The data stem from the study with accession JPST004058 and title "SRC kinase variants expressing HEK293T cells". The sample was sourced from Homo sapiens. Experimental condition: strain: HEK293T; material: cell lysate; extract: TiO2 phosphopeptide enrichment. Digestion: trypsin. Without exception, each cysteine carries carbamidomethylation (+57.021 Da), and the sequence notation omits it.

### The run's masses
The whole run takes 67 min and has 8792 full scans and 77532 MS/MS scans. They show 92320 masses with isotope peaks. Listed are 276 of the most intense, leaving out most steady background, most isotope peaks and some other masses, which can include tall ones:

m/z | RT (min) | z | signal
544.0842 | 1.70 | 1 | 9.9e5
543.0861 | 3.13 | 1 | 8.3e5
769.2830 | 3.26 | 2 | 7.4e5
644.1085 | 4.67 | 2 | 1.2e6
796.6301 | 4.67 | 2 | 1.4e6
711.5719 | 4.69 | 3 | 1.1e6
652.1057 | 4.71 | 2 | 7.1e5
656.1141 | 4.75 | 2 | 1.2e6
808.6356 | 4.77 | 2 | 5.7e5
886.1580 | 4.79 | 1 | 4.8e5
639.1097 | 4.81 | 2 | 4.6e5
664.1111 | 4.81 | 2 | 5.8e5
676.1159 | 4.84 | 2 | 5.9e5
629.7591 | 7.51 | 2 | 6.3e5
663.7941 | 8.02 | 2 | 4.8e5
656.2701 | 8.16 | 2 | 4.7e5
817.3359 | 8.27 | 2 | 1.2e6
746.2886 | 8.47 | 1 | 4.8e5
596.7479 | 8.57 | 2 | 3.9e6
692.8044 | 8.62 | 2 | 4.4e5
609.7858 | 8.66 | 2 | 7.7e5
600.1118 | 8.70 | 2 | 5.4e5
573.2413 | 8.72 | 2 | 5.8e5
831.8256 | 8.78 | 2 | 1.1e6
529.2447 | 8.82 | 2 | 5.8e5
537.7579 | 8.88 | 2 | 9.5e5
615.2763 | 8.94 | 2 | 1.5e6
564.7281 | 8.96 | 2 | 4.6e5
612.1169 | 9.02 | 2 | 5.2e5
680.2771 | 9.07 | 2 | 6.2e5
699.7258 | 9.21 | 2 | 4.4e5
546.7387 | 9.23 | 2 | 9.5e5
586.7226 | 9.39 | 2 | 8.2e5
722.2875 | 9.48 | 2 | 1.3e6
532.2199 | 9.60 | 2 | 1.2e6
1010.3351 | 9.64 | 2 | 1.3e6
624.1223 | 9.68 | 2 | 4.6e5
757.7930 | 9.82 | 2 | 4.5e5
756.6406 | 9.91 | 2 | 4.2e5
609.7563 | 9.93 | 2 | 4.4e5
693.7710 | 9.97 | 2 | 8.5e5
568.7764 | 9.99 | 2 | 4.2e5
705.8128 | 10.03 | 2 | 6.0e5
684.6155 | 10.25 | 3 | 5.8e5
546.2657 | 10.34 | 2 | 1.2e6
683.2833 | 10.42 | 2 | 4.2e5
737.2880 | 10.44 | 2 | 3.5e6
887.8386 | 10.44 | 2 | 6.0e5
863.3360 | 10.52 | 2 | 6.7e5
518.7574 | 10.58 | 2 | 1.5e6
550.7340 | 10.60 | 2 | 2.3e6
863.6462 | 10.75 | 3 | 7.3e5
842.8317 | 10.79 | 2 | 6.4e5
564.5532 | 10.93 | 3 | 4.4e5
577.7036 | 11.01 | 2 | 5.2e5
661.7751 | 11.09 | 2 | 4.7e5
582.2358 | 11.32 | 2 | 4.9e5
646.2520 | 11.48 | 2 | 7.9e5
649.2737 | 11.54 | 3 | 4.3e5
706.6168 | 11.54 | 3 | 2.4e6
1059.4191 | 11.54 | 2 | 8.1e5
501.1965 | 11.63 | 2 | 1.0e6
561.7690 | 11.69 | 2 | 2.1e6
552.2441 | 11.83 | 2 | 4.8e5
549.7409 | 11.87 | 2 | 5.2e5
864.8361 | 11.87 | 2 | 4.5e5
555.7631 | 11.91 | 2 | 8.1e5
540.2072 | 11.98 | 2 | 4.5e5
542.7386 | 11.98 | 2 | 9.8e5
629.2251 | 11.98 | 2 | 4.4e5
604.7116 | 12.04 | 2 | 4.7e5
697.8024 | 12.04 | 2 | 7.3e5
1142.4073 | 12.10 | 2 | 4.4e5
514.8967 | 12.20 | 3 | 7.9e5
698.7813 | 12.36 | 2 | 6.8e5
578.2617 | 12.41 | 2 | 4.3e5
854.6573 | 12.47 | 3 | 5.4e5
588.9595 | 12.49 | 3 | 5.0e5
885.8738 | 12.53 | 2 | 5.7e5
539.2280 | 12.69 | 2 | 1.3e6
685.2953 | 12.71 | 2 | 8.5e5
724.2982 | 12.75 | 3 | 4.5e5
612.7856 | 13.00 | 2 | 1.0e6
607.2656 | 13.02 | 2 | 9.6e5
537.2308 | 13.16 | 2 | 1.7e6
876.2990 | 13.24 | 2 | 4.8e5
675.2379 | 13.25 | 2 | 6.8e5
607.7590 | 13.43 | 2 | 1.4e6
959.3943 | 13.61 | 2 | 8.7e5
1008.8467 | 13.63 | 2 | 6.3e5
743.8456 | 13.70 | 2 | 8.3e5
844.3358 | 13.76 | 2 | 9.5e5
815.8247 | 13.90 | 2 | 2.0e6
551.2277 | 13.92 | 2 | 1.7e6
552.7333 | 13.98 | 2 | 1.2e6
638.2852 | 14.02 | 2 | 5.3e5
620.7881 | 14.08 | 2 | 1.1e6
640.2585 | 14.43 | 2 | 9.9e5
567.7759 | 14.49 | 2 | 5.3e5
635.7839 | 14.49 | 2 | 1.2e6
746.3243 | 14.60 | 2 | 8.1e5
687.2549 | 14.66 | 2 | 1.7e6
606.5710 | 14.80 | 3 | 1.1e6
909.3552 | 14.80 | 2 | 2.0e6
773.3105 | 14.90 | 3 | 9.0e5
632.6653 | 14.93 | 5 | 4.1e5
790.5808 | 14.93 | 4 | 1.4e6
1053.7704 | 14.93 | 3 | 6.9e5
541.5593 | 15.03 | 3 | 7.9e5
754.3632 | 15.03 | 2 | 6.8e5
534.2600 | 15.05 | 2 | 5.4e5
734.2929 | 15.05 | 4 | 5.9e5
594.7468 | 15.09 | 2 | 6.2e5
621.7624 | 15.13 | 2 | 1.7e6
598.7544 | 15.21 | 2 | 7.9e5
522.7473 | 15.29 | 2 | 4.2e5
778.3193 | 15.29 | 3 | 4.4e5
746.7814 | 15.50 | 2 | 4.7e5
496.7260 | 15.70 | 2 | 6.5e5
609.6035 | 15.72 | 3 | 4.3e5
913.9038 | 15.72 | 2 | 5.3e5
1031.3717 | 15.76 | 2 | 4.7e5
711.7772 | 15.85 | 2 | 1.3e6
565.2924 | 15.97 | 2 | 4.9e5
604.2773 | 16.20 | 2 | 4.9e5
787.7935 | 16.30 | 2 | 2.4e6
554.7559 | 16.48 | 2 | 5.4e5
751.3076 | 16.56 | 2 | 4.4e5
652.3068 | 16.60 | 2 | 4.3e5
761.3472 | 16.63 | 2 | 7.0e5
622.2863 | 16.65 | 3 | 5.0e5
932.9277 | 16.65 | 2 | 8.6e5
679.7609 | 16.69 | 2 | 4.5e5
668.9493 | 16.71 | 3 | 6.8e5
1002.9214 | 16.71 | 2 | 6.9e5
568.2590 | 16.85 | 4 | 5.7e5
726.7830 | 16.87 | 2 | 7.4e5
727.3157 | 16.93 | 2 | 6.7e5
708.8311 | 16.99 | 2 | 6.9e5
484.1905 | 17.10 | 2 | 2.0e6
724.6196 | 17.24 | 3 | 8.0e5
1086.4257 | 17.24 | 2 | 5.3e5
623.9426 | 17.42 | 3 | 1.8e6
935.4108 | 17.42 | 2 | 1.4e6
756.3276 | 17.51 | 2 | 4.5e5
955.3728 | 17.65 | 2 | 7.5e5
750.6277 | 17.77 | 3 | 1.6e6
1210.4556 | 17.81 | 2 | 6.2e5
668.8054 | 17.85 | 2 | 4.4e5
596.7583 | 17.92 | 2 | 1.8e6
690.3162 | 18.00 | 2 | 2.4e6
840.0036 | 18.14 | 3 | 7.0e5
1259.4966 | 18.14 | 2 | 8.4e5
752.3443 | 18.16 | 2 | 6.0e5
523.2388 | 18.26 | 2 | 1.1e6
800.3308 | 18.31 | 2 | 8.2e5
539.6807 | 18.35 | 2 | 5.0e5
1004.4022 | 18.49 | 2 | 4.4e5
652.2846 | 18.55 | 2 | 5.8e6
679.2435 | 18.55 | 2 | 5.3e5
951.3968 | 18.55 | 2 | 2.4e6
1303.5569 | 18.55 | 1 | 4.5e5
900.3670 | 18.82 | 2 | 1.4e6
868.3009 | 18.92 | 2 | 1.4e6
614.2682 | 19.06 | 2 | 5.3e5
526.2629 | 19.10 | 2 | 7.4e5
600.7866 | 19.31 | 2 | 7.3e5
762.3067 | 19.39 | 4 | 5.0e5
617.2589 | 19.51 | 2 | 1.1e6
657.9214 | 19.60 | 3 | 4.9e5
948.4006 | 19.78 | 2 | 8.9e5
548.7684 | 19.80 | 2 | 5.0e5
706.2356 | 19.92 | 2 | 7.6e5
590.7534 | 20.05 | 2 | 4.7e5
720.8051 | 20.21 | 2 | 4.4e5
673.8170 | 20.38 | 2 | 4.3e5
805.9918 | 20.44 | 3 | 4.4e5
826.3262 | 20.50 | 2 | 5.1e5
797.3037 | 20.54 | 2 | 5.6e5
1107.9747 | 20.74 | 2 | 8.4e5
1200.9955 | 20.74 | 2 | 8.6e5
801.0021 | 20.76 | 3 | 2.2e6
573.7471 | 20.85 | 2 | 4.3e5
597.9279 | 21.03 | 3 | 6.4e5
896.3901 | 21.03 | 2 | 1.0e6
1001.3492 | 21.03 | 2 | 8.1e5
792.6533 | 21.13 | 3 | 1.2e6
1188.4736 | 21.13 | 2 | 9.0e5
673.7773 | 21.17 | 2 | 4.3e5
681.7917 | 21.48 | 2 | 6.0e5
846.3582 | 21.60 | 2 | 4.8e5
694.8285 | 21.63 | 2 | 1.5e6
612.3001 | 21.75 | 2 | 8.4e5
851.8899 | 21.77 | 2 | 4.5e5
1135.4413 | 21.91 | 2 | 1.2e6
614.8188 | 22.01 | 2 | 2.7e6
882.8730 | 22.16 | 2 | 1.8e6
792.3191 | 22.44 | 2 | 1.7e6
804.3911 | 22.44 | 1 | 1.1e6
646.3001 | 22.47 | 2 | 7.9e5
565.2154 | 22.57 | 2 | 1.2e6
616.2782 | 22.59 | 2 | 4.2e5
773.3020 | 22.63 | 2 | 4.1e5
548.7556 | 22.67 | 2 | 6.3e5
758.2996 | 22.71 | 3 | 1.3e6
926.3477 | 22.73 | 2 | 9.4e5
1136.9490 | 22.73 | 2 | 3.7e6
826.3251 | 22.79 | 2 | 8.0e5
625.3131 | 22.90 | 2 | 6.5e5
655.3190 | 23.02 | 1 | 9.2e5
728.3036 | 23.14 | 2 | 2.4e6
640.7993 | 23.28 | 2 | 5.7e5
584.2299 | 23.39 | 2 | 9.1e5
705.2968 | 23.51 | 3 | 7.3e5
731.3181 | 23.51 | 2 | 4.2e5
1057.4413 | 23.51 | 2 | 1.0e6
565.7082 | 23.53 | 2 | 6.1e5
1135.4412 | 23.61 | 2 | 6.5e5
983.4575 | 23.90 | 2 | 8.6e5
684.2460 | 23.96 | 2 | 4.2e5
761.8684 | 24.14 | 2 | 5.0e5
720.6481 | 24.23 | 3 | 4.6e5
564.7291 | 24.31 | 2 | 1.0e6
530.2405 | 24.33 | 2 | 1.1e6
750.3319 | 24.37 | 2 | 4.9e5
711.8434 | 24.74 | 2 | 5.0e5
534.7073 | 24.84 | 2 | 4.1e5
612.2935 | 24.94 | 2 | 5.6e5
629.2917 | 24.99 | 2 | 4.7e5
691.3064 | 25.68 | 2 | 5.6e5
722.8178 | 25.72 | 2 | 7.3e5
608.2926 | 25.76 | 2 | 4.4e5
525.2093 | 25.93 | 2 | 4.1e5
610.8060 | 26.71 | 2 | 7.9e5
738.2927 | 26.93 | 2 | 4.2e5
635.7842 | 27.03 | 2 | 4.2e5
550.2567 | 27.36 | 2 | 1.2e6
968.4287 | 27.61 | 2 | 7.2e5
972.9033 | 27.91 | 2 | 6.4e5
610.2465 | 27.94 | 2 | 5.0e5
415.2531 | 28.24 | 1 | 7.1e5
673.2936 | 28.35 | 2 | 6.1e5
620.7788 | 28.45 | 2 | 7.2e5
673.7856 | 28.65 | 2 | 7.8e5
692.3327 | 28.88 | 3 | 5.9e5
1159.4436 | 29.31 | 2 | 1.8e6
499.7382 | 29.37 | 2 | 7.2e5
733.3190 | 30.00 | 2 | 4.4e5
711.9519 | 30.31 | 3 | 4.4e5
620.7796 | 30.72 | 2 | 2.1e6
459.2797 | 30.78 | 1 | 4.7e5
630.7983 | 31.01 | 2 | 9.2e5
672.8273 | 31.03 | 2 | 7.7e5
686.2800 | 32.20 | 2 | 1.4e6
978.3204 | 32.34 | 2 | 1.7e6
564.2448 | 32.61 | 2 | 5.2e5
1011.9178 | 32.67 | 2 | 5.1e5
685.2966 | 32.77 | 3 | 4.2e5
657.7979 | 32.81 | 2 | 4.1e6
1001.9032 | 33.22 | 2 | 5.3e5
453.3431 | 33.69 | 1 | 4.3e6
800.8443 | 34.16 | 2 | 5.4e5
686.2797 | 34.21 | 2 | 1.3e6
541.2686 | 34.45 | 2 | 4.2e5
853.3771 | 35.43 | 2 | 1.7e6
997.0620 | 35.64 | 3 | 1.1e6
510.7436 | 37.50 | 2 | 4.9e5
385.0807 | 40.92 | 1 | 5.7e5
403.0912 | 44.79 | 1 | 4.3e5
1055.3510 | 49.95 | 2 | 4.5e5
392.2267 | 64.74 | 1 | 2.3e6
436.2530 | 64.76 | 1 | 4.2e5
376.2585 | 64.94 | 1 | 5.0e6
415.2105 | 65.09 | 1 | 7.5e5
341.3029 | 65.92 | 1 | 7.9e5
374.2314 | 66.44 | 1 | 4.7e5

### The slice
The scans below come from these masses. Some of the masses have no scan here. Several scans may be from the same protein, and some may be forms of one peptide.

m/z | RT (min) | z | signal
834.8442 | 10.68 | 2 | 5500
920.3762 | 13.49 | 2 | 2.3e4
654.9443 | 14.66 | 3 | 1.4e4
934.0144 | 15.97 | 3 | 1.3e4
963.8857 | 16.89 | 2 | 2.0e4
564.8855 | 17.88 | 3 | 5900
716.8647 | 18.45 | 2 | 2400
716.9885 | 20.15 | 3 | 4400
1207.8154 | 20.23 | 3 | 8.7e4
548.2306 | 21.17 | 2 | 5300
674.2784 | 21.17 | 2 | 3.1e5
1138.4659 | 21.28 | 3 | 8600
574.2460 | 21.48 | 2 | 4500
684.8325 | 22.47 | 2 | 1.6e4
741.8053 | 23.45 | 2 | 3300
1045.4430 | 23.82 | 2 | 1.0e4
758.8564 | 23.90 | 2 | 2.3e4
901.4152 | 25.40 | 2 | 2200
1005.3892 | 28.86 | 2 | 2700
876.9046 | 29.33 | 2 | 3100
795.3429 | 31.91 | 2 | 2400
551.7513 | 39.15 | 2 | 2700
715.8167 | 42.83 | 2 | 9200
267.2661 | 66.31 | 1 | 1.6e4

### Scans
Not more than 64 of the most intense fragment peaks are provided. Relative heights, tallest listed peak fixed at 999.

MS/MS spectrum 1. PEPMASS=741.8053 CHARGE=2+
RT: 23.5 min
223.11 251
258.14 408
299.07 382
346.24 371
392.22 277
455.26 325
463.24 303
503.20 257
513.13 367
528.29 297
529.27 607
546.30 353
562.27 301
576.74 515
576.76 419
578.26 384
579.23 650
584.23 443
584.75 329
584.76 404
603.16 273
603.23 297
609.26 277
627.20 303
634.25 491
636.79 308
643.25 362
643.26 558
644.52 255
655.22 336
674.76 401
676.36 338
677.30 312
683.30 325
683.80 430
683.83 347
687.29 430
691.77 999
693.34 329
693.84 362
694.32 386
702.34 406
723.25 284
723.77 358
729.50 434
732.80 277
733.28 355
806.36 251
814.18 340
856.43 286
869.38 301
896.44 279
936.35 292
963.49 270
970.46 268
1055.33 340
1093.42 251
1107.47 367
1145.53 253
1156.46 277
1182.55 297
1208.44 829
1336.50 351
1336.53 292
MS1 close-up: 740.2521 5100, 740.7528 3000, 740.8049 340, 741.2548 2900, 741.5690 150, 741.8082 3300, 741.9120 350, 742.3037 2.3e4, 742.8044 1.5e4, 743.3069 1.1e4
Assignment: [Gln->pyro-Glu]-QGTY[Phospho]GGYFRDQK 95%
Protein: Eukaryotic translation initiation factor 3 subunit C-like protein (EIF3CL, B5ME19) (or a close relative)
Explained peaks: {"y(4)": 546.30, "y(6) +YF": 856.43, "y(8) +GG": 970.46, "b(4)": 513.13, "b(9)": 1093.42, "b(10) +D": 1208.44, "b(11) +Q": 1336.50, "y(4)-H2O": 528.29, "y(4)-NH3": 529.27, "y(7)-NH3": 896.44, "prec-H2O++": 732.80, "prec-NH3++": 733.28}

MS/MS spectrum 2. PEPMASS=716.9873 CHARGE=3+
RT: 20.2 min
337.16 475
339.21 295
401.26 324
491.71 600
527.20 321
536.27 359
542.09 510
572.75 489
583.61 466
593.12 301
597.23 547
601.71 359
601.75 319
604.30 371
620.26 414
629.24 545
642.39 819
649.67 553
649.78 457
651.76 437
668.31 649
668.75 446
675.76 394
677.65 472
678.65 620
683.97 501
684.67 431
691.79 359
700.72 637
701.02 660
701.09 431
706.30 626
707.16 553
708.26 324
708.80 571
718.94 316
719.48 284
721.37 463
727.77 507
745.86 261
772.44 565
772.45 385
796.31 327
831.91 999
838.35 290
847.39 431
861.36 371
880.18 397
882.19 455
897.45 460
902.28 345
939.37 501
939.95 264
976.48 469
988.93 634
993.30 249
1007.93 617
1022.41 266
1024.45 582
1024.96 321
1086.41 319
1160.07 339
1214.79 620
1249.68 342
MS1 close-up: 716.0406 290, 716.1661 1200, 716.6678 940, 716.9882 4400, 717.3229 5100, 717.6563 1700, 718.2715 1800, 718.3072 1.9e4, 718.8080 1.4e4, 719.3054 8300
Assignment: TASETRS[Phospho]EGSEYEEIPKR 45%; or TASET[Phospho]RSEGSEYEEIPKR 30%; or TAS[Phospho]ETRSEGSEYEEIPKR 10%
Localization is not certain.
Protein: Protein PRRC2A (PRRC2A, P48634)
Explained peaks (first sequence): {"y(5)": 642.39, "y(10)++": 604.30, "y(16)++": 988.93, "y(17)++ +A": 1024.45, "b(10)": 1086.41, "y(14)-H3PO4++": 831.91, "y(16)-H3PO4++": 939.95}

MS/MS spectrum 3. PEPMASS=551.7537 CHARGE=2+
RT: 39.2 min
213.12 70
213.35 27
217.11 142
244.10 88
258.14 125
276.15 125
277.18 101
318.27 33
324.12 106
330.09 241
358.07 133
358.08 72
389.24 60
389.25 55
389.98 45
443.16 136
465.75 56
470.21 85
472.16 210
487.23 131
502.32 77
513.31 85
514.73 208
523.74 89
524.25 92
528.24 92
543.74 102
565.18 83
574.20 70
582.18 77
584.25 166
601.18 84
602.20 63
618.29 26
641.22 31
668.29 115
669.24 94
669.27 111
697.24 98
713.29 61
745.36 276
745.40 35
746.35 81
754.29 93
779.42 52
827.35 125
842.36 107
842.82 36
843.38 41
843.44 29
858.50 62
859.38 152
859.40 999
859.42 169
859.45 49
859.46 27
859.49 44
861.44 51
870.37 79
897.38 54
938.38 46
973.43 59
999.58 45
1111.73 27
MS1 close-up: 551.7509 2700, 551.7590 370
Assignment: GWNY[Phospho]ILEK 99%
Protein: Nicotinamide phosphoribosyltransferase (NAMPT, P43490)
Explained peaks: {"y(2) +EK": 276.15, "y(3) +L": 389.24, "y(4) +I": 502.32, "y(5) +Y[Phospho]": 745.36, "y(6) +N": 859.40, "b(2) +GW": 244.10, "b(4) +NY[Phospho]": 601.18, "b(6) +IL": 827.35, "y(2)-H2O": 258.14, "y(6)-NH3": 842.36, "y(7)-NH3++": 514.73, "b(5)-NH3": 697.24, "b(7)-H2O": 938.38, "internal-NY[Phospho]IL": 584.25}

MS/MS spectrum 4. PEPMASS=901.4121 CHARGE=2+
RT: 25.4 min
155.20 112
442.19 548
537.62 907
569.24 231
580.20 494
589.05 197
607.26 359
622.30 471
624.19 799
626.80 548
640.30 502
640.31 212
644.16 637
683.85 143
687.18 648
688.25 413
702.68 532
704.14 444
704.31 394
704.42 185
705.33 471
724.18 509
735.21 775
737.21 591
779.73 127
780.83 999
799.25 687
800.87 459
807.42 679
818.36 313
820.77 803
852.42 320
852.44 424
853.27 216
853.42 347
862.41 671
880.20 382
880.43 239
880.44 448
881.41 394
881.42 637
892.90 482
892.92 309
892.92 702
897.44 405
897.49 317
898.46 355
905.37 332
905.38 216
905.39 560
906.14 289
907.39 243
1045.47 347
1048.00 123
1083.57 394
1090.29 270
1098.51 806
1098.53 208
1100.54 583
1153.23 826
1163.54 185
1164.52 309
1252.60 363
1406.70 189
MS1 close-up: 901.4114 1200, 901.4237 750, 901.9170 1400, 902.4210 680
Assignment: NSPNNISGISNPPGT[Phospho]PR 90%
Protein: Single-stranded DNA-binding protein 3 (SSBP3, Q9BWW4)
Explained peaks: {"y(5)": 607.26, "y(6) +P": 704.31, "y(7) +N": 818.36, "y(8) +S": 905.38, "y(15)++": 800.87, "b(6)": 640.30, "b(9) +SGI": 897.44, "b(11) +SN": 1098.51, "y(8)-H3PO4": 807.42, "prec-H3PO4++": 852.42, "prec-NH3++": 892.90}

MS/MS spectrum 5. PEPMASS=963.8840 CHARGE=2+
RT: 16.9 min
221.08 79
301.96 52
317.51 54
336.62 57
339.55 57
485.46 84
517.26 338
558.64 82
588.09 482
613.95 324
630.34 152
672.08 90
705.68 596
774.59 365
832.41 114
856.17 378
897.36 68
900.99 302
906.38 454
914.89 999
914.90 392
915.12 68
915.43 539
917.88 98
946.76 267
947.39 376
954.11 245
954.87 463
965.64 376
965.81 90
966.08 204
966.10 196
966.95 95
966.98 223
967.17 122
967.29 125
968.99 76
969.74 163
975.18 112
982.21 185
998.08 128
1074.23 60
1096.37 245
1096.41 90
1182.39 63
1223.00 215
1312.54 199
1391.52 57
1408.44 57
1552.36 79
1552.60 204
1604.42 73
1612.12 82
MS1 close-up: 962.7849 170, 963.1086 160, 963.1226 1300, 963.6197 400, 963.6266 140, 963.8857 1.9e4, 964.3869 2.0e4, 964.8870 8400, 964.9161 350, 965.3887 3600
Assignment: GSETGSET[Phospho]HESDLAPSDK 45%; or GSETGSETHES[Phospho]DLAPSDK 35%; or something else 20%
Localization is not certain.
Protein: Protein PRRC2A (PRRC2A, P48634)
Explained peaks (first sequence): {"y(5)": 517.26, "y(6) +L": 630.34, "y(14)": 1552.60, "b(11)": 1182.39, "y(12)-NH3": 1391.52, "prec-H3PO4++": 914.89, "prec-H2O++": 954.87}

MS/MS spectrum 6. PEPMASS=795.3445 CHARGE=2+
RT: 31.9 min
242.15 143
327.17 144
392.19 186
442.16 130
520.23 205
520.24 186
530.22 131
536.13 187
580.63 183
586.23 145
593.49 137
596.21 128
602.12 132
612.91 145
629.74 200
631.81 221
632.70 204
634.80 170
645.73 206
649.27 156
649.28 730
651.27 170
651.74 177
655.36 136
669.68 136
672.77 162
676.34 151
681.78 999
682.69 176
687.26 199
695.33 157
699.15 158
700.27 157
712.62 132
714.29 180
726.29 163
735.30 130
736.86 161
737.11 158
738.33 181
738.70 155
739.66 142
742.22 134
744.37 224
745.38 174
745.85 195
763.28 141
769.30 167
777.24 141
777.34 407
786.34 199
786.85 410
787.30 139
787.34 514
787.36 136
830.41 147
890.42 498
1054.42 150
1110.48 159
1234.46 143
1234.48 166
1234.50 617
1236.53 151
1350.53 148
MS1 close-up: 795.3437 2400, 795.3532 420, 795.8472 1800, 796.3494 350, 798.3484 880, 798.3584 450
Assignment: NLQT[Phospho]YLQEEDTR 70%; or NLQTY[Phospho]LQEEDTR 25%
Localization is not certain.
Protein: Nipped-B-like protein (NIPBL, Q6KC79)
Explained peaks (first sequence): {"y(4)": 520.24, "y(5) +E": 649.28, "y(6) +Q": 777.34, "y(7) +L": 890.42, "y(9) +T[Phospho]Y": 1234.50, "y(10)++ +Q": 681.78, "y(11)++ +L": 738.33, "b(5)": 700.27, "y(10)-H2O++": 672.77, "prec-H2O++": 786.34, "prec-NH3++": 786.85, "internal-LQT[Phospho]Y": 586.23, "prec-NH3++ iso1": 787.34}

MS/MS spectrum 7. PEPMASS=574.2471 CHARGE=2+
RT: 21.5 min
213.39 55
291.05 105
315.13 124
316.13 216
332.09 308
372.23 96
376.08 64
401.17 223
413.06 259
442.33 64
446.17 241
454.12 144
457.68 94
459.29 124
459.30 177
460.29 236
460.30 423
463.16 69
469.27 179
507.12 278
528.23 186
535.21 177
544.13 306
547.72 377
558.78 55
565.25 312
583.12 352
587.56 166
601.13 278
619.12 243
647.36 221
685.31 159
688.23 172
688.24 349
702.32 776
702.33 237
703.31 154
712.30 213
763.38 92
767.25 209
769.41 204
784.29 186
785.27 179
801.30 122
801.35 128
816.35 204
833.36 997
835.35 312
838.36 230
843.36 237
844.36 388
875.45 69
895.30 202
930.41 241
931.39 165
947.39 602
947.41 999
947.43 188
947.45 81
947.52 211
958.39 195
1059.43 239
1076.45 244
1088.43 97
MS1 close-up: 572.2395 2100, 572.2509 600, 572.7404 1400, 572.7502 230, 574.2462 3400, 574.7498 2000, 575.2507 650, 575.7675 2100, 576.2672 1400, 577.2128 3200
Assignment: AENMY[Phospho]AQIK 99%
Protein: Microtubule-actin cross-linking factor 1, isoforms 1/2/3/4/5 (MACF1, Q9UPN3)
Explained peaks: {"y(4)": 459.29, "y(5) +Y[Phospho]": 702.32, "y(6) +M": 833.36, "y(7) +N": 947.41, "y(8) +E": 1076.45, "b(3) +AEN": 315.13, "b(4) +M": 446.17, "y(8)-NH3": 1059.43, "prec-H2O++": 565.25}

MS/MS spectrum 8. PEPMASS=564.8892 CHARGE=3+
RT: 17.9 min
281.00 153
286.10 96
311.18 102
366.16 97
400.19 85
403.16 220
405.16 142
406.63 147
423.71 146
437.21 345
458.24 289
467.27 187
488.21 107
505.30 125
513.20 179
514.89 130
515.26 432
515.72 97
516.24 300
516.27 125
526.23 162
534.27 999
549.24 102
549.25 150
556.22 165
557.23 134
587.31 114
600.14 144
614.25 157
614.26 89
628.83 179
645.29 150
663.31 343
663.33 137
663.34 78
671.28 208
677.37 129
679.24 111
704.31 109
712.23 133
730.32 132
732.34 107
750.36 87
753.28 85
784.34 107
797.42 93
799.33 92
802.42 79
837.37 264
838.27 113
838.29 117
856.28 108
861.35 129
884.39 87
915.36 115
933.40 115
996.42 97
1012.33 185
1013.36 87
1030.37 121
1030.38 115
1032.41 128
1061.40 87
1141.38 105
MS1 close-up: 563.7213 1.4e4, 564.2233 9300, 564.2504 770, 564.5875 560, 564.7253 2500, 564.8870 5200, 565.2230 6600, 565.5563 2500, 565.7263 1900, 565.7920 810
Assignment: ERSDS[Phospho]GGSSSEPFDR 80%; or ERS[Phospho]DSGGSSSEPFDR 15%; or ERSDSGGS[Phospho]SSEPFDR 5%
Localization is not certain.
Protein: Protein PRRC2A (PRRC2A, P48634)
Explained peaks (first sequence): {"y(3) +FDR": 437.21, "y(4) +P": 534.27, "y(5) +E": 663.31, "y(7) +SS": 837.37, "b(4)": 488.21, "b(6) +S[Phospho]G": 712.23, "b(8) +GS": 856.28, "y(5)-H2O": 645.29, "y(6)-H2O": 732.34, "b(5)-H3PO4": 557.23, "b(6)-H3PO4": 614.25, "b(7)-H3PO4": 671.28, "b(8)-H2O": 838.27, "b(10)-H2O": 1012.33, "b(11)-H3PO4": 1061.40, "b(11)-H2O": 1141.38}

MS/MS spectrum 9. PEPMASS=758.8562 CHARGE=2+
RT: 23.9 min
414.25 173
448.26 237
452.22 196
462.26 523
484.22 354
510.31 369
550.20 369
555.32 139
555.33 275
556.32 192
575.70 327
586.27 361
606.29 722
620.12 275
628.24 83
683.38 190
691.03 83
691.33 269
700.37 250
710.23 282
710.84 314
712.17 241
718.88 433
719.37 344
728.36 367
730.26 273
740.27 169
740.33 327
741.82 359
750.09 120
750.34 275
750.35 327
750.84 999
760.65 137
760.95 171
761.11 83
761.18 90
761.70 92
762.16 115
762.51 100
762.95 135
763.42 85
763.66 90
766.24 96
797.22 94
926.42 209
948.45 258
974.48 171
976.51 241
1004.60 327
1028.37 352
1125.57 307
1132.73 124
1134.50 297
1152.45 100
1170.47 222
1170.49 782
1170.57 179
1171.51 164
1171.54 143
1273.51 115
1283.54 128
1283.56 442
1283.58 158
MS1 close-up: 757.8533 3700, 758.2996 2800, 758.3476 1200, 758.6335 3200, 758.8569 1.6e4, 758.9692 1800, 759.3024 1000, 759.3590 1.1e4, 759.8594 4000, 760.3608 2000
Assignment: RVEGIQY[Phospho]EDISK 99%
Protein: DNA/RNA-binding protein KIN17 (KIN, O60870)
Explained peaks: {"y(4)": 462.26, "b(5)": 555.33, "b(6) +Q": 683.38, "b(7) +Y[Phospho]": 926.42, "b(9) +ED": 1170.49, "b(10) +I": 1283.56, "b(9)-H2O": 1152.45, "prec-NH3++": 750.34}

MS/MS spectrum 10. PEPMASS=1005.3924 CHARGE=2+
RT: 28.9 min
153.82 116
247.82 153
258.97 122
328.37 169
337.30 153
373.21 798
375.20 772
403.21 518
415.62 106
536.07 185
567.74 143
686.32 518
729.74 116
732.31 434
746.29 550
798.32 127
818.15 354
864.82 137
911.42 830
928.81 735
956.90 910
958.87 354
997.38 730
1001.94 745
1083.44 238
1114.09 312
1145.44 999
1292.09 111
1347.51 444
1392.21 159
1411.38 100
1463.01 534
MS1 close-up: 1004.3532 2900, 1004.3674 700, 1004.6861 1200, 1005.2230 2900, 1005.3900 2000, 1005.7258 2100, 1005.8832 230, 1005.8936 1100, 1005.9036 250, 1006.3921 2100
Assignment: SLNSSSSS[Phospho]PPSS[Phospho]PTMMPR 15%; or S[Phospho]LNSSSSSPPSS[Phospho]PTMMPR 10%; or SLNSSSS[Phospho]SPPSS[Phospho]PTMMPR 10%; or something else 65%
Localization is not certain.
Protein: Mitogen-activated protein kinase kinase kinase 21 (MAP3K21, Q5TCX8), if the peptide is right
Explained peaks (first sequence): {"y(3) +MPR": 403.21, "y(9)": 1083.44, "y(11) +S[Phospho]P": 1347.51, "b(8)-H3PO4": 732.31}

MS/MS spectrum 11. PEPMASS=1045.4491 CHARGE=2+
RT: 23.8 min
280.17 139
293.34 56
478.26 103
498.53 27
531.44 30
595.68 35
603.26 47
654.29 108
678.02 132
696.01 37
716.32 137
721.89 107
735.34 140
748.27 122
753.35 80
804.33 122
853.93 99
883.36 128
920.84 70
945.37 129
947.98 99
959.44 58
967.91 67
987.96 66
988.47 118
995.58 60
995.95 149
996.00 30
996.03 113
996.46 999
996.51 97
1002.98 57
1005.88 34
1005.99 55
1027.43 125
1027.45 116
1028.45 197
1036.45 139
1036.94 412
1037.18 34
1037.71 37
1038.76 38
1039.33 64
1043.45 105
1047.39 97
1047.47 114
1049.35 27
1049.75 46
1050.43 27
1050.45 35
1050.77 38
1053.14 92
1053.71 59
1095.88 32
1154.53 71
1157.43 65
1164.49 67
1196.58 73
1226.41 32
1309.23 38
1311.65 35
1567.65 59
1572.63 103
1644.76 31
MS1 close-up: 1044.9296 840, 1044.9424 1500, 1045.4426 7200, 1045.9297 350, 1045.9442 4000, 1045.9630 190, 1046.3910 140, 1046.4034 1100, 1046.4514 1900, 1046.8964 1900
Assignment: STPSHGSVSSLNSTGS[Phospho]LS[Phospho]PK 30%; or STPSHGSVSSLNS[Phospho]TGSLS[Phospho]PK 10%; or STPSHGSVSSLNST[Phospho]GSLS[Phospho]PK 5%; or something else 55%
Localization is not certain.
Protein: Epidermal growth factor receptor substrate 15-like 1 (EPS15L1, Q9UBC2), if the peptide is right
Explained peaks (first sequence): {"y(6)": 748.27, "b(7)": 654.29, "b(8) +V": 753.35, "b(12)": 1154.53, "b(8)-H2O": 735.34, "prec-H3PO4++": 996.46, "prec-H2O++": 1036.45, "prec-NH3++": 1036.94}

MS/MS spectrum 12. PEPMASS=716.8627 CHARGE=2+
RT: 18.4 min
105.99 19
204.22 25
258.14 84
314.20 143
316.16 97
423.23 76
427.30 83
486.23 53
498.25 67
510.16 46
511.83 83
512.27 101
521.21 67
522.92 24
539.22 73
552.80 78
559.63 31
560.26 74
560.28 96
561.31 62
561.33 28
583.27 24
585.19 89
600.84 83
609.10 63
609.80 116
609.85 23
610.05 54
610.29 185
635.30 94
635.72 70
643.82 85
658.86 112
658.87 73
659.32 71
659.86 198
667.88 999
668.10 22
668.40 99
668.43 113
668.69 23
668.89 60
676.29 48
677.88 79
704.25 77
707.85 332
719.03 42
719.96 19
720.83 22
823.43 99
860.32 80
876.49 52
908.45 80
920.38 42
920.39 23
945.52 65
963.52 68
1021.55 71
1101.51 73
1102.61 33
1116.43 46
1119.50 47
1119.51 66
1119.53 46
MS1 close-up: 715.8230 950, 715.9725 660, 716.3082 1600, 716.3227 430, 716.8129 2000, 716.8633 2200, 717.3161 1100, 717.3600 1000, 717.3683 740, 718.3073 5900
Assignment: TLVLSDKHS[Phospho]PQK 99%
Protein: Histone-lysine N-methyltransferase 2C (KMT2C, Q8NEZ4)
Explained peaks: {"y(4)": 539.22, "y(5) +H": 676.29, "y(9)": 1119.51, "y(9)++": 560.26, "y(10)++ +V": 609.80, "b(3) +TLV": 314.20, "b(4) +L": 427.30, "b(11)++": 643.82, "y(2)-NH3": 258.14, "y(4)-H2O": 521.21, "y(8)-H3PO4": 908.45, "y(9)-H3PO4": 1021.55, "y(9)-H2O": 1101.51, "b(8)-H2O": 876.49, "b(9)-H3PO4": 963.52, "b(11)-NH3++": 635.30, "prec-H3PO4++": 667.88, "prec-H2O++": 707.85}

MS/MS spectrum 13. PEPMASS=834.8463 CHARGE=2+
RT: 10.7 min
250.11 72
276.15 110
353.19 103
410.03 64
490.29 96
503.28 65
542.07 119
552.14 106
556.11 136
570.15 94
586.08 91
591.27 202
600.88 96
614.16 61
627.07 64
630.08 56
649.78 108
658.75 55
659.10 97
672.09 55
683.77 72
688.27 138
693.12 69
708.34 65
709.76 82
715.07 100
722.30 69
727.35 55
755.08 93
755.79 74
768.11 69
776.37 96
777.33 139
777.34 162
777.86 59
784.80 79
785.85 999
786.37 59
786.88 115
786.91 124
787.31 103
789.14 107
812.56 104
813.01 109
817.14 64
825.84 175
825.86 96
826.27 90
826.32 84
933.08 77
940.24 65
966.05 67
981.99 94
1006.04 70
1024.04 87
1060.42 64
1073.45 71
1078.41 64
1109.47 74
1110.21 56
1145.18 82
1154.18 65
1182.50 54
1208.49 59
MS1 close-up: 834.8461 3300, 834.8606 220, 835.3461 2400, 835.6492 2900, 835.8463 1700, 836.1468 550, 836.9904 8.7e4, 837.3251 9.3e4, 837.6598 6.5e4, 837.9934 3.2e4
Assignment: KQNPEQS[Phospho]ADEDAEK 45%; or something else 55%
Protein: Eukaryotic translation initiation factor 3 subunit C-like protein (EIF3CL, B5ME19) (or a close relative), if the peptide is right
Explained peaks: {"y(2) +EK": 276.15, "y(5) +EDA": 591.27, "y(7) +AD": 777.33, "b(9)": 1078.41, "y(6)-H2O": 688.27, "b(3)-H2O": 353.19, "b(6)-NH3": 708.34, "b(9)-H2O": 1060.42, "b(10)-H3PO4": 1109.47, "prec-H3PO4++": 785.85, "prec-H2O++": 825.84, "prec-NH3++": 826.32}

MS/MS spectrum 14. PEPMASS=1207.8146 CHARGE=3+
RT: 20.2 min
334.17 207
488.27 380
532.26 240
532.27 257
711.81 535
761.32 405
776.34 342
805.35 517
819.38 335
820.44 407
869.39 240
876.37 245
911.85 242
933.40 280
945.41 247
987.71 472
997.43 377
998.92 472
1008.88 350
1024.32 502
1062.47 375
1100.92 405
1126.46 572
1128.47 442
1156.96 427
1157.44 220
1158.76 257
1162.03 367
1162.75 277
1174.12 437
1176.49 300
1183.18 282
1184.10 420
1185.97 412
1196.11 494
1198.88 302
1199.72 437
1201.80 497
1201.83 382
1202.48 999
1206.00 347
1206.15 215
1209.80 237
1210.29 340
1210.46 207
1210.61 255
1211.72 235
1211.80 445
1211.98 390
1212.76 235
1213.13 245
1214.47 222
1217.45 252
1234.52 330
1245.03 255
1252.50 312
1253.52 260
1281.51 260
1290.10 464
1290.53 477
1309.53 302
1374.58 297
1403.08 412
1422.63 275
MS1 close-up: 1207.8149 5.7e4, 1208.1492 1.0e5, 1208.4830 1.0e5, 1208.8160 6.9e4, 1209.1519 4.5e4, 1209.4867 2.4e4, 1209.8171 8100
Assignment: KEGGGDSSASS[Phospho]PTEEEQEQGEIGACSDEGTAQEGK 75%; or something else 25%
Protein: MARCKS-related protein (MARCKSL1, P49006), if the peptide is right
Explained peaks: {"y(5)": 532.27, "y(8) +EGT": 819.38, "y(12)": 1252.50, "y(13) +G": 1309.53, "y(14) +I": 1422.63, "y(14)++": 711.81, "y(15)++ +E": 776.34, "y(18)++ +EQG": 933.40, "y(19)++ +Q": 997.43, "y(21)++ +EE": 1126.46, "b(10)": 876.37, "b(22)++": 1156.96, "y(12)-H2O": 1234.52, "y(24)-NH3++": 1281.51, "b(11)-H3PO4": 945.41, "b(24)-H2O++": 1211.98, "prec-H2O+++": 1201.80}

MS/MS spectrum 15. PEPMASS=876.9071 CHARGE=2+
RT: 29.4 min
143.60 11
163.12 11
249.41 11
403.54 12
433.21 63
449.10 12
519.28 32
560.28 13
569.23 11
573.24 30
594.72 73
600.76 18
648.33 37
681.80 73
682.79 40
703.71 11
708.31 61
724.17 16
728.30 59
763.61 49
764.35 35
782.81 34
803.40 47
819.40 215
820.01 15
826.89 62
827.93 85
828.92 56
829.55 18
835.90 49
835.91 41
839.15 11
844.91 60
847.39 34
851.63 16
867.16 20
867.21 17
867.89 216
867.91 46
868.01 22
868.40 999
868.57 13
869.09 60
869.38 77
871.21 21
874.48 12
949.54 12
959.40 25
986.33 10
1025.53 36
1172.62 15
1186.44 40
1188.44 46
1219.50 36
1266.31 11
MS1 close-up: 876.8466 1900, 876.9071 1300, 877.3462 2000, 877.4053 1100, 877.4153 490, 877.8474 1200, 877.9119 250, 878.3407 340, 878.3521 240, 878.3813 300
Assignment: QPLLLS[Phospho]EDEEDTKR 55%; or QPLLLSEDEEDT[Phospho]KR 30%; or something else 15%
Localization is not certain.
Protein: Eukaryotic translation initiation factor 3 subunit C-like protein (EIF3CL, B5ME19) (or a close relative)
Explained peaks (first sequence): {"y(4)": 519.28, "y(5) +E": 648.33, "y(9)": 1188.44, "y(9)++": 594.72, "y(12)++ +LLL": 764.35, "b(8)-NH3": 959.40, "prec-H3PO4++": 827.93, "prec-H2O++": 867.91, "prec-NH3++": 868.40}

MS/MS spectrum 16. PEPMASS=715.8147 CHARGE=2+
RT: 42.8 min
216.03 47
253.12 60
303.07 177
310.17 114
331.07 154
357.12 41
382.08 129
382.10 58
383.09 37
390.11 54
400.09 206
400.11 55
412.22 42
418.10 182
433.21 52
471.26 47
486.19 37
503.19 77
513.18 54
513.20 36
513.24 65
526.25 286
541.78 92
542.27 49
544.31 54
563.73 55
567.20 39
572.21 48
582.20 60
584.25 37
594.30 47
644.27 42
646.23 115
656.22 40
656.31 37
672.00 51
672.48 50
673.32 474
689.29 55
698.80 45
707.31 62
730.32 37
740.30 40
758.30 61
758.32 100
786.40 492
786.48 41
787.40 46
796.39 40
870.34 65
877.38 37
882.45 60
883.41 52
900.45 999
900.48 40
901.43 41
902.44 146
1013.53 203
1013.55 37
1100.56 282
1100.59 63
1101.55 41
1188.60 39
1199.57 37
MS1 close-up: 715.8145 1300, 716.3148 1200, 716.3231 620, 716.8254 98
Assignment: Y[Phospho]SSLNLFDTYK 99%
Protein: Protein PRRC2A (PRRC2A, P48634)
Explained peaks: {"y(2) +YK": 310.17, "y(4) +DT": 526.25, "y(5) +F": 673.32, "y(6) +L": 786.40, "y(7) +N": 900.45, "y(8) +L": 1013.53, "y(9) +S": 1100.56, "y(10)++ +S": 594.30, "b(2) +Y[Phospho]S": 331.07, "b(3) +S": 418.10, "b(6) +LNL": 758.32, "y(7)-H2O": 882.45, "y(7)-NH3": 883.41, "y(9)-H2O++": 541.78, "y(9)-NH3++": 542.27, "b(3)-H2O": 400.09, "b(4)-H2O": 513.18, "b(6)-H2O": 740.30, "a(2)": 303.07, "a(3)": 390.11, "a(6)": 730.32, "prec-NH3++": 707.31}

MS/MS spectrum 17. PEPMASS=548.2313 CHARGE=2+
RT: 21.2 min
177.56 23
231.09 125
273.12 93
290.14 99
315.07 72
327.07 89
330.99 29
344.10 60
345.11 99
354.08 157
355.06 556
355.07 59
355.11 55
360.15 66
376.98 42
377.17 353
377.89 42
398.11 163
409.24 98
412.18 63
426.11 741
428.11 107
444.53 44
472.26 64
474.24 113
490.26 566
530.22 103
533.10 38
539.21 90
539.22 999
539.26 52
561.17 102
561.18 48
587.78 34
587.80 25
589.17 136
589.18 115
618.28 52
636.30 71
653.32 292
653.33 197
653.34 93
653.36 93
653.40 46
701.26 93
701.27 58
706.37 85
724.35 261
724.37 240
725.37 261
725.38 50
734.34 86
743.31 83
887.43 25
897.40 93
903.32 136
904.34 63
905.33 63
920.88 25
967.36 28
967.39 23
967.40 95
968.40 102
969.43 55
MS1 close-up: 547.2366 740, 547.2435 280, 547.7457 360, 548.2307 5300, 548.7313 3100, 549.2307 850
Assignment: QY[Phospho]AYLSDR 99%
Protein: Transcriptional regulator Kaiso (ZBTB33, Q86T24)
Explained peaks: {"y(2) +DR": 290.14, "y(3) +S": 377.17, "y(4) +L": 490.26, "y(5) +Y": 653.32, "y(6) +A": 724.37, "y(7) +Y[Phospho]": 967.39, "y(2)-NH3": 273.12, "y(3)-NH3": 360.15, "y(4)-H2O": 472.26, "y(5)-NH3": 636.30, "b(2)-H2O": 354.08, "b(2)-NH3": 355.06, "b(3)-NH3": 426.11, "b(4)-NH3": 589.17, "b(5)-H2O": 701.27, "b(7)-H2O": 903.32, "a(2)": 344.10, "prec-H2O++": 539.22}

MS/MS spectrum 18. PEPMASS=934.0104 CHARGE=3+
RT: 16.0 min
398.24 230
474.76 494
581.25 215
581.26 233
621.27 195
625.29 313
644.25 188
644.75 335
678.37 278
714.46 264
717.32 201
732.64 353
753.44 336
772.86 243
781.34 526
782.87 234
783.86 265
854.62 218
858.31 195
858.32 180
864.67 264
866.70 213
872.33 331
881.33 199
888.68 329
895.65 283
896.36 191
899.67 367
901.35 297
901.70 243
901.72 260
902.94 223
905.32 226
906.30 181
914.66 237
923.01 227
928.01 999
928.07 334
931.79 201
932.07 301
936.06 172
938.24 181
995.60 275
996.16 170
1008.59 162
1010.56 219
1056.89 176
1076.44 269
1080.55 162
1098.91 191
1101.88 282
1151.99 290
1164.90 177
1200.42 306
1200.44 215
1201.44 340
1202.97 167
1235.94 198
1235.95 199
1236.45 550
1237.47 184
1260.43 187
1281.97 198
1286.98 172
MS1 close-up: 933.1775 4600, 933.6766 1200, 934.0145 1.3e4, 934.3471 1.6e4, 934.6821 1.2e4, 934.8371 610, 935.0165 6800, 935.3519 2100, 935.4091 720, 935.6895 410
Assignment: NNTAAETEDDESDGEDRGGGTS[Phospho]GS[Phospho]LR 10%; or NNTAAET[Phospho]EDDESDGEDRGGGTS[Phospho]GSLR 10%; or NNTAAET[Phospho]EDDESDGEDRGGGTSGS[Phospho]LR 10%; or NNTAAET[Phospho]EDDES[Phospho]DGEDRGGGTSGSLR 5%; or something else 65%
Localization is not certain.
Protein: Nipped-B-like protein (NIPBL, Q6KC79), if the peptide is right
Explained peaks (first sequence): {"y(21)++": 1164.90, "y(22)++ +A": 1200.42, "y(23)++ +A": 1235.95, "y(5)-H3PO4": 581.25, "y(24)-H3PO4++": 1237.47, "b(12)-NH3": 1260.43, "prec-H3PO4+++": 901.35, "prec-H2O+++": 928.01, "y(23)++ iso1": 1236.45}

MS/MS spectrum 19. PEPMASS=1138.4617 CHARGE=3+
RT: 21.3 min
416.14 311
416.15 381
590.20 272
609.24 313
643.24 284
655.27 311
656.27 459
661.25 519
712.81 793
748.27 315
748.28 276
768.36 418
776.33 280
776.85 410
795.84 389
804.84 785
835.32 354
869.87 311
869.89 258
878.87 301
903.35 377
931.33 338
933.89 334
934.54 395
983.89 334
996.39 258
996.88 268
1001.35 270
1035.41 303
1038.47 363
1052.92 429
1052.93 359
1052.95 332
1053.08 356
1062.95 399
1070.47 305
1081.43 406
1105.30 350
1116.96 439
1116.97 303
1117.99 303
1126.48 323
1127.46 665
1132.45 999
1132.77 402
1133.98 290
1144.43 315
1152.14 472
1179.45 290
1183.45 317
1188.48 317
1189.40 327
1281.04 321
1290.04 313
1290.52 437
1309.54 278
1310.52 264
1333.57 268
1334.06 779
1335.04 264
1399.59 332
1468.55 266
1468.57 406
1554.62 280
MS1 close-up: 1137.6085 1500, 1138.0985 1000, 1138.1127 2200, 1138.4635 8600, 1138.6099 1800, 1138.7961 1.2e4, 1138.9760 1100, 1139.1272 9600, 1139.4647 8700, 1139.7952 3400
Assignment: EGGGDSSASSPTEEEQEQGEIGACSDEGTAQEGK 90%
Protein: MARCKS-related protein (MARCKSL1, P49006)
Explained peaks: {"y(13)": 1309.54, "y(13)++": 655.27, "y(15)++ +EI": 776.33, "y(16)++ +G": 804.84, "y(21)++": 1126.48, "y(24)++ +PTE": 1290.04, "y(25)++ +S": 1333.57, "b(5)": 416.14, "b(7) +SS": 590.20, "b(8) +A": 661.25, "b(9) +S": 748.28, "b(10) +S": 835.32, "y(16)-H2O++": 795.84, "y(20)-H2O++": 1052.95, "y(24)-H2O++": 1281.04, "b(8)-H2O": 643.24, "b(13)-H2O": 1144.43, "prec-H2O+++": 1132.45, "prec-NH3+++": 1132.77}

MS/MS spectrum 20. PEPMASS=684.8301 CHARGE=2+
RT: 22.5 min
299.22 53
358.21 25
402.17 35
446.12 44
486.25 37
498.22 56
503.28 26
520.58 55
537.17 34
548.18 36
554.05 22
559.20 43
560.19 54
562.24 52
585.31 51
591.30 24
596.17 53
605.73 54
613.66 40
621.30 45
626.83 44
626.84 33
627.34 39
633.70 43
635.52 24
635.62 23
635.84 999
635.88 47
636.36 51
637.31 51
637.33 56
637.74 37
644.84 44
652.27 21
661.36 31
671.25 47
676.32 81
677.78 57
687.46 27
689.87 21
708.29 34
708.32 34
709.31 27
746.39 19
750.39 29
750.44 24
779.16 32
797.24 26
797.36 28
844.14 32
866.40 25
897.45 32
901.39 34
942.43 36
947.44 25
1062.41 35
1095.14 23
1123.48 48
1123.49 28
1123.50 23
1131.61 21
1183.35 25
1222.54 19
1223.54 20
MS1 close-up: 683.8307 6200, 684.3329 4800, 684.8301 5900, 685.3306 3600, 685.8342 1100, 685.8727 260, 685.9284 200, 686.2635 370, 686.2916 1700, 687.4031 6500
Assignment: RGLS[Phospho]VDSAQEVK 85%; or something else 15%
Protein: Transformation/transcription domain-associated protein (TRRAP, Q9Y4A5)
Explained peaks: {"y(4)": 503.28, "y(6) +SA": 661.36, "b(6)": 708.32, "b(10)": 1123.48, "b(10)++": 562.24, "b(11) +V": 1222.54, "y(4)-NH3": 486.25, "a(3)": 299.22, "prec-H3PO4++": 635.84, "prec-NH3++": 676.32, "b(11) iso1": 1223.54}

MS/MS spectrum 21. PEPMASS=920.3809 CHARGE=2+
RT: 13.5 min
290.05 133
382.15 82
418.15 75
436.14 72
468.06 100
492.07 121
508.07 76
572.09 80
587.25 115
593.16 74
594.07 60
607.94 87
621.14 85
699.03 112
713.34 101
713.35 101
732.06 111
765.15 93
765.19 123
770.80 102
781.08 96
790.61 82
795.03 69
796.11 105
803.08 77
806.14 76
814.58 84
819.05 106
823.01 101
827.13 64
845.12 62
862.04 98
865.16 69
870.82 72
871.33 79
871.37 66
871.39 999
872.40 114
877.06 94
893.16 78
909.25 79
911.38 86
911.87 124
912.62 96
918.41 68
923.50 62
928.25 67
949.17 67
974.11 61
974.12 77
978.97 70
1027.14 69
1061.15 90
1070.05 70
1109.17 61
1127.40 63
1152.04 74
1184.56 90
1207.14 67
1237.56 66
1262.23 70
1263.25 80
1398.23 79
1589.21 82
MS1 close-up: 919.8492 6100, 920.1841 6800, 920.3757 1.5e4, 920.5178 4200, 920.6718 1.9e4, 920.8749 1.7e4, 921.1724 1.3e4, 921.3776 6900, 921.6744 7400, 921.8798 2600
Assignment: DSQSAS[Phospho]GEERPPEADGK 35%; or DS[Phospho]QSASGEERPPEADGK 10%; or DSQS[Phospho]ASGEERPPEADGK 10%; or something else 45%
Localization is not certain.
Protein: Protein PRRC2A (PRRC2A, P48634), if the peptide is right
Explained peaks (first sequence): {"y(7)": 713.35, "y(11)": 1184.56, "b(4)": 418.15, "b(10)": 1127.40, "prec-H3PO4++": 871.39, "prec-H2O++": 911.38, "prec-NH3++": 911.87}

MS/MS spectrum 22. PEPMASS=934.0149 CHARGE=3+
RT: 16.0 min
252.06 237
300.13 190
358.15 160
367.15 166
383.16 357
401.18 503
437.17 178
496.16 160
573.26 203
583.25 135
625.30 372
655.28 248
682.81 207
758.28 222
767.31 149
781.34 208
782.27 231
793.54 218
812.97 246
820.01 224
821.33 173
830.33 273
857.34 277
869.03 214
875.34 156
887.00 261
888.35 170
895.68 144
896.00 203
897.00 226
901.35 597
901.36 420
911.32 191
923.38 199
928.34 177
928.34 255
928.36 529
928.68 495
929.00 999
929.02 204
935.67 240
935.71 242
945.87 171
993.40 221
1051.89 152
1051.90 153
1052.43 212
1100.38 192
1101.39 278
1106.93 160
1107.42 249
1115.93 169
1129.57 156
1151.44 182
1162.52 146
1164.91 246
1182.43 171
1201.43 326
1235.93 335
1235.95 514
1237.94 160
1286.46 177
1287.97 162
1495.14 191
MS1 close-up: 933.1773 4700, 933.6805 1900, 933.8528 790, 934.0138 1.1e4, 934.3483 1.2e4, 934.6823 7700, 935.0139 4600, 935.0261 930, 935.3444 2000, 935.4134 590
Assignment: NNTAAETEDDESDGEDRGGGTS[Phospho]GS[Phospho]LR 15%; or NNTAAET[Phospho]EDDESDGEDRGGGTS[Phospho]GSLR 10%; or NNTAAET[Phospho]EDDESDGEDRGGGTSGS[Phospho]LR 10%; or NNTAAETEDDESDGEDRGGGT[Phospho]SGS[Phospho]LR 10%; or something else 55%
Localization is not certain.
Protein: Nipped-B-like protein (NIPBL, Q6KC79), if the peptide is right
Explained peaks (first sequence): {"y(10)": 1107.42, "y(20)++": 1100.38, "y(21)++ +E": 1164.91, "y(23)++ +AA": 1235.95, "y(24)++ +T": 1286.46, "y(25)+++ +N": 896.00, "b(4)": 401.18, "y(16)-H3PO4++": 821.33, "y(21)-H3PO4++": 1115.93, "y(22)-H3PO4++": 1151.44, "b(4)-H2O": 383.16, "b(6)-H2O": 583.25, "b(9)-H2O": 928.36, "prec-H3PO4+++": 901.35, "prec-NH3+++": 928.34, "prec-NH3+++ iso1": 928.68}

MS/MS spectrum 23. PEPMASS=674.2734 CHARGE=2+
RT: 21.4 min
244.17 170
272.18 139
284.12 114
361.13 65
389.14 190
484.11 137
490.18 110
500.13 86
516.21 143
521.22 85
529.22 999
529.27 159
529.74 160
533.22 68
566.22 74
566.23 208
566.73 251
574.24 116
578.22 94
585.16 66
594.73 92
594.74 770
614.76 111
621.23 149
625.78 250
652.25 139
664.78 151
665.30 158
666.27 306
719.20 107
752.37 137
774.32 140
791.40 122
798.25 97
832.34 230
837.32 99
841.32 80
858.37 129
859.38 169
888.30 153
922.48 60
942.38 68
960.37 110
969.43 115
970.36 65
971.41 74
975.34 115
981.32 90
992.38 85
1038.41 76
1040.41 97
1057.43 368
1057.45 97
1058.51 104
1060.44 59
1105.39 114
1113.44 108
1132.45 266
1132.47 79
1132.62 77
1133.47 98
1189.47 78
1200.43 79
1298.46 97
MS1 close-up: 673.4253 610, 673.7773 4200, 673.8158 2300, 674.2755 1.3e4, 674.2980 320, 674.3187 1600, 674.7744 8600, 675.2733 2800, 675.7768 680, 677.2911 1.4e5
Assignment: SEGSEY[Phospho]EEIPK 40%; or SEGSEY[Phospho]EELPK 35%; or SAMPEGY[Phospho]VQER picked at isotope +1 5%; or something else 20%
Protein: Protein PRRC2A (PRRC2A, P48634) (or a close relative), if the peptide is right
Explained peaks (first sequence): {"y(2) +PK": 244.17, "y(6)": 858.37, "y(9)++ +GSE": 566.23, "b(4)": 361.13, "b(5) +E": 490.18, "y(6)-NH3": 841.32, "y(7)-NH3": 970.36, "y(8)-NH3": 1057.43, "y(9)-H2O": 1113.44, "y(9)++ iso1": 566.73}

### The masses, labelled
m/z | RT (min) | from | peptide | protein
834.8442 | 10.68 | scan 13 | KQNPEQS[Phospho]ADEDAEK (only a guess) | EIF3CL (or a close relative), if the peptide is right
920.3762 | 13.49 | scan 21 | DSQSAS[Phospho]GEERPPEADGK (only a guess) | PRRC2A, if the peptide is right
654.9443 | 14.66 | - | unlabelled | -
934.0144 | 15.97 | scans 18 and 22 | NNTAAETEDDESDGEDRGGGTS[Phospho]GS[Phospho]LR (only a guess) | NIPBL, if the peptide is right
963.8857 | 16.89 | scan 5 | GSETGSET[Phospho]HESDLAPSDK (site uncertain) | PRRC2A
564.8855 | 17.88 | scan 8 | ERSDS[Phospho]GGSSSEPFDR (site uncertain) | PRRC2A
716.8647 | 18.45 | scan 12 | TLVLSDKHS[Phospho]PQK | KMT2C
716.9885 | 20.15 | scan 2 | TASETRS[Phospho]EGSEYEEIPKR (site uncertain) | PRRC2A
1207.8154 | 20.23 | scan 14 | KEGGGDSSASS[Phospho]PTEEEQEQGEIGACSDEGTAQEGK (uncertain) | MARCKSL1, if the peptide is right
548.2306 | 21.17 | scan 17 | QY[Phospho]AYLSDR | ZBTB33
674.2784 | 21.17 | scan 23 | SEGSEY[Phospho]EEIPK (only a guess) | PRRC2A (or a close relative), if the peptide is right
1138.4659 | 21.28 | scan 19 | EGGGDSSASSPTEEEQEQGEIGACSDEGTAQEGK | MARCKSL1
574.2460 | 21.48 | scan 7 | AENMY[Phospho]AQIK | MACF1
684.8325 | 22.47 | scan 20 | RGLS[Phospho]VDSAQEVK | TRRAP
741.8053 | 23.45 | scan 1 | [Gln->pyro-Glu]-QGTY[Phospho]GGYFRDQK | EIF3CL (or a close relative)
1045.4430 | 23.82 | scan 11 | STPSHGSVSSLNSTGS[Phospho]LS[Phospho]PK (only a guess) | EPS15L1, if the peptide is right
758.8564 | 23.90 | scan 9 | RVEGIQY[Phospho]EDISK | KIN
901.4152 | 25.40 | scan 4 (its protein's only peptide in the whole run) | NSPNNISGISNPPGT[Phospho]PR | SSBP3 (rests on one peptide)
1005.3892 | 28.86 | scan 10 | SLNSSSSS[Phospho]PPSS[Phospho]PTMMPR (only a guess) | MAP3K21, if the peptide is right
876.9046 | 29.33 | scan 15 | QPLLLS[Phospho]EDEEDTKR (site uncertain) | EIF3CL (or a close relative)
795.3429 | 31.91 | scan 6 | NLQT[Phospho]YLQEEDTR (site uncertain) | NIPBL
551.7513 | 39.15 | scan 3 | GWNY[Phospho]ILEK | NAMPT
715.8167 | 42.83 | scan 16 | Y[Phospho]SSLNLFDTYK | PRRC2A
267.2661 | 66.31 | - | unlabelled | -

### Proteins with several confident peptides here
- Scans 1 and 15: 2 peptides of Eukaryotic translation initiation factor 3 subunit C-like protein (EIF3CL, B5ME19). These scans cover residues 34-47 and 879-890 of its 914 residues. Each could also come from a close relative. Scan 13 may belong here too.
- Scans 2, 5, 8 and 16: 4 peptides of Protein PRRC2A (PRRC2A, P48634). These scans cover residues 17-27, 757-771, 1083-1100 and 1105-1122 of its 2157 residues. Scans 21 and 23 may belong here too.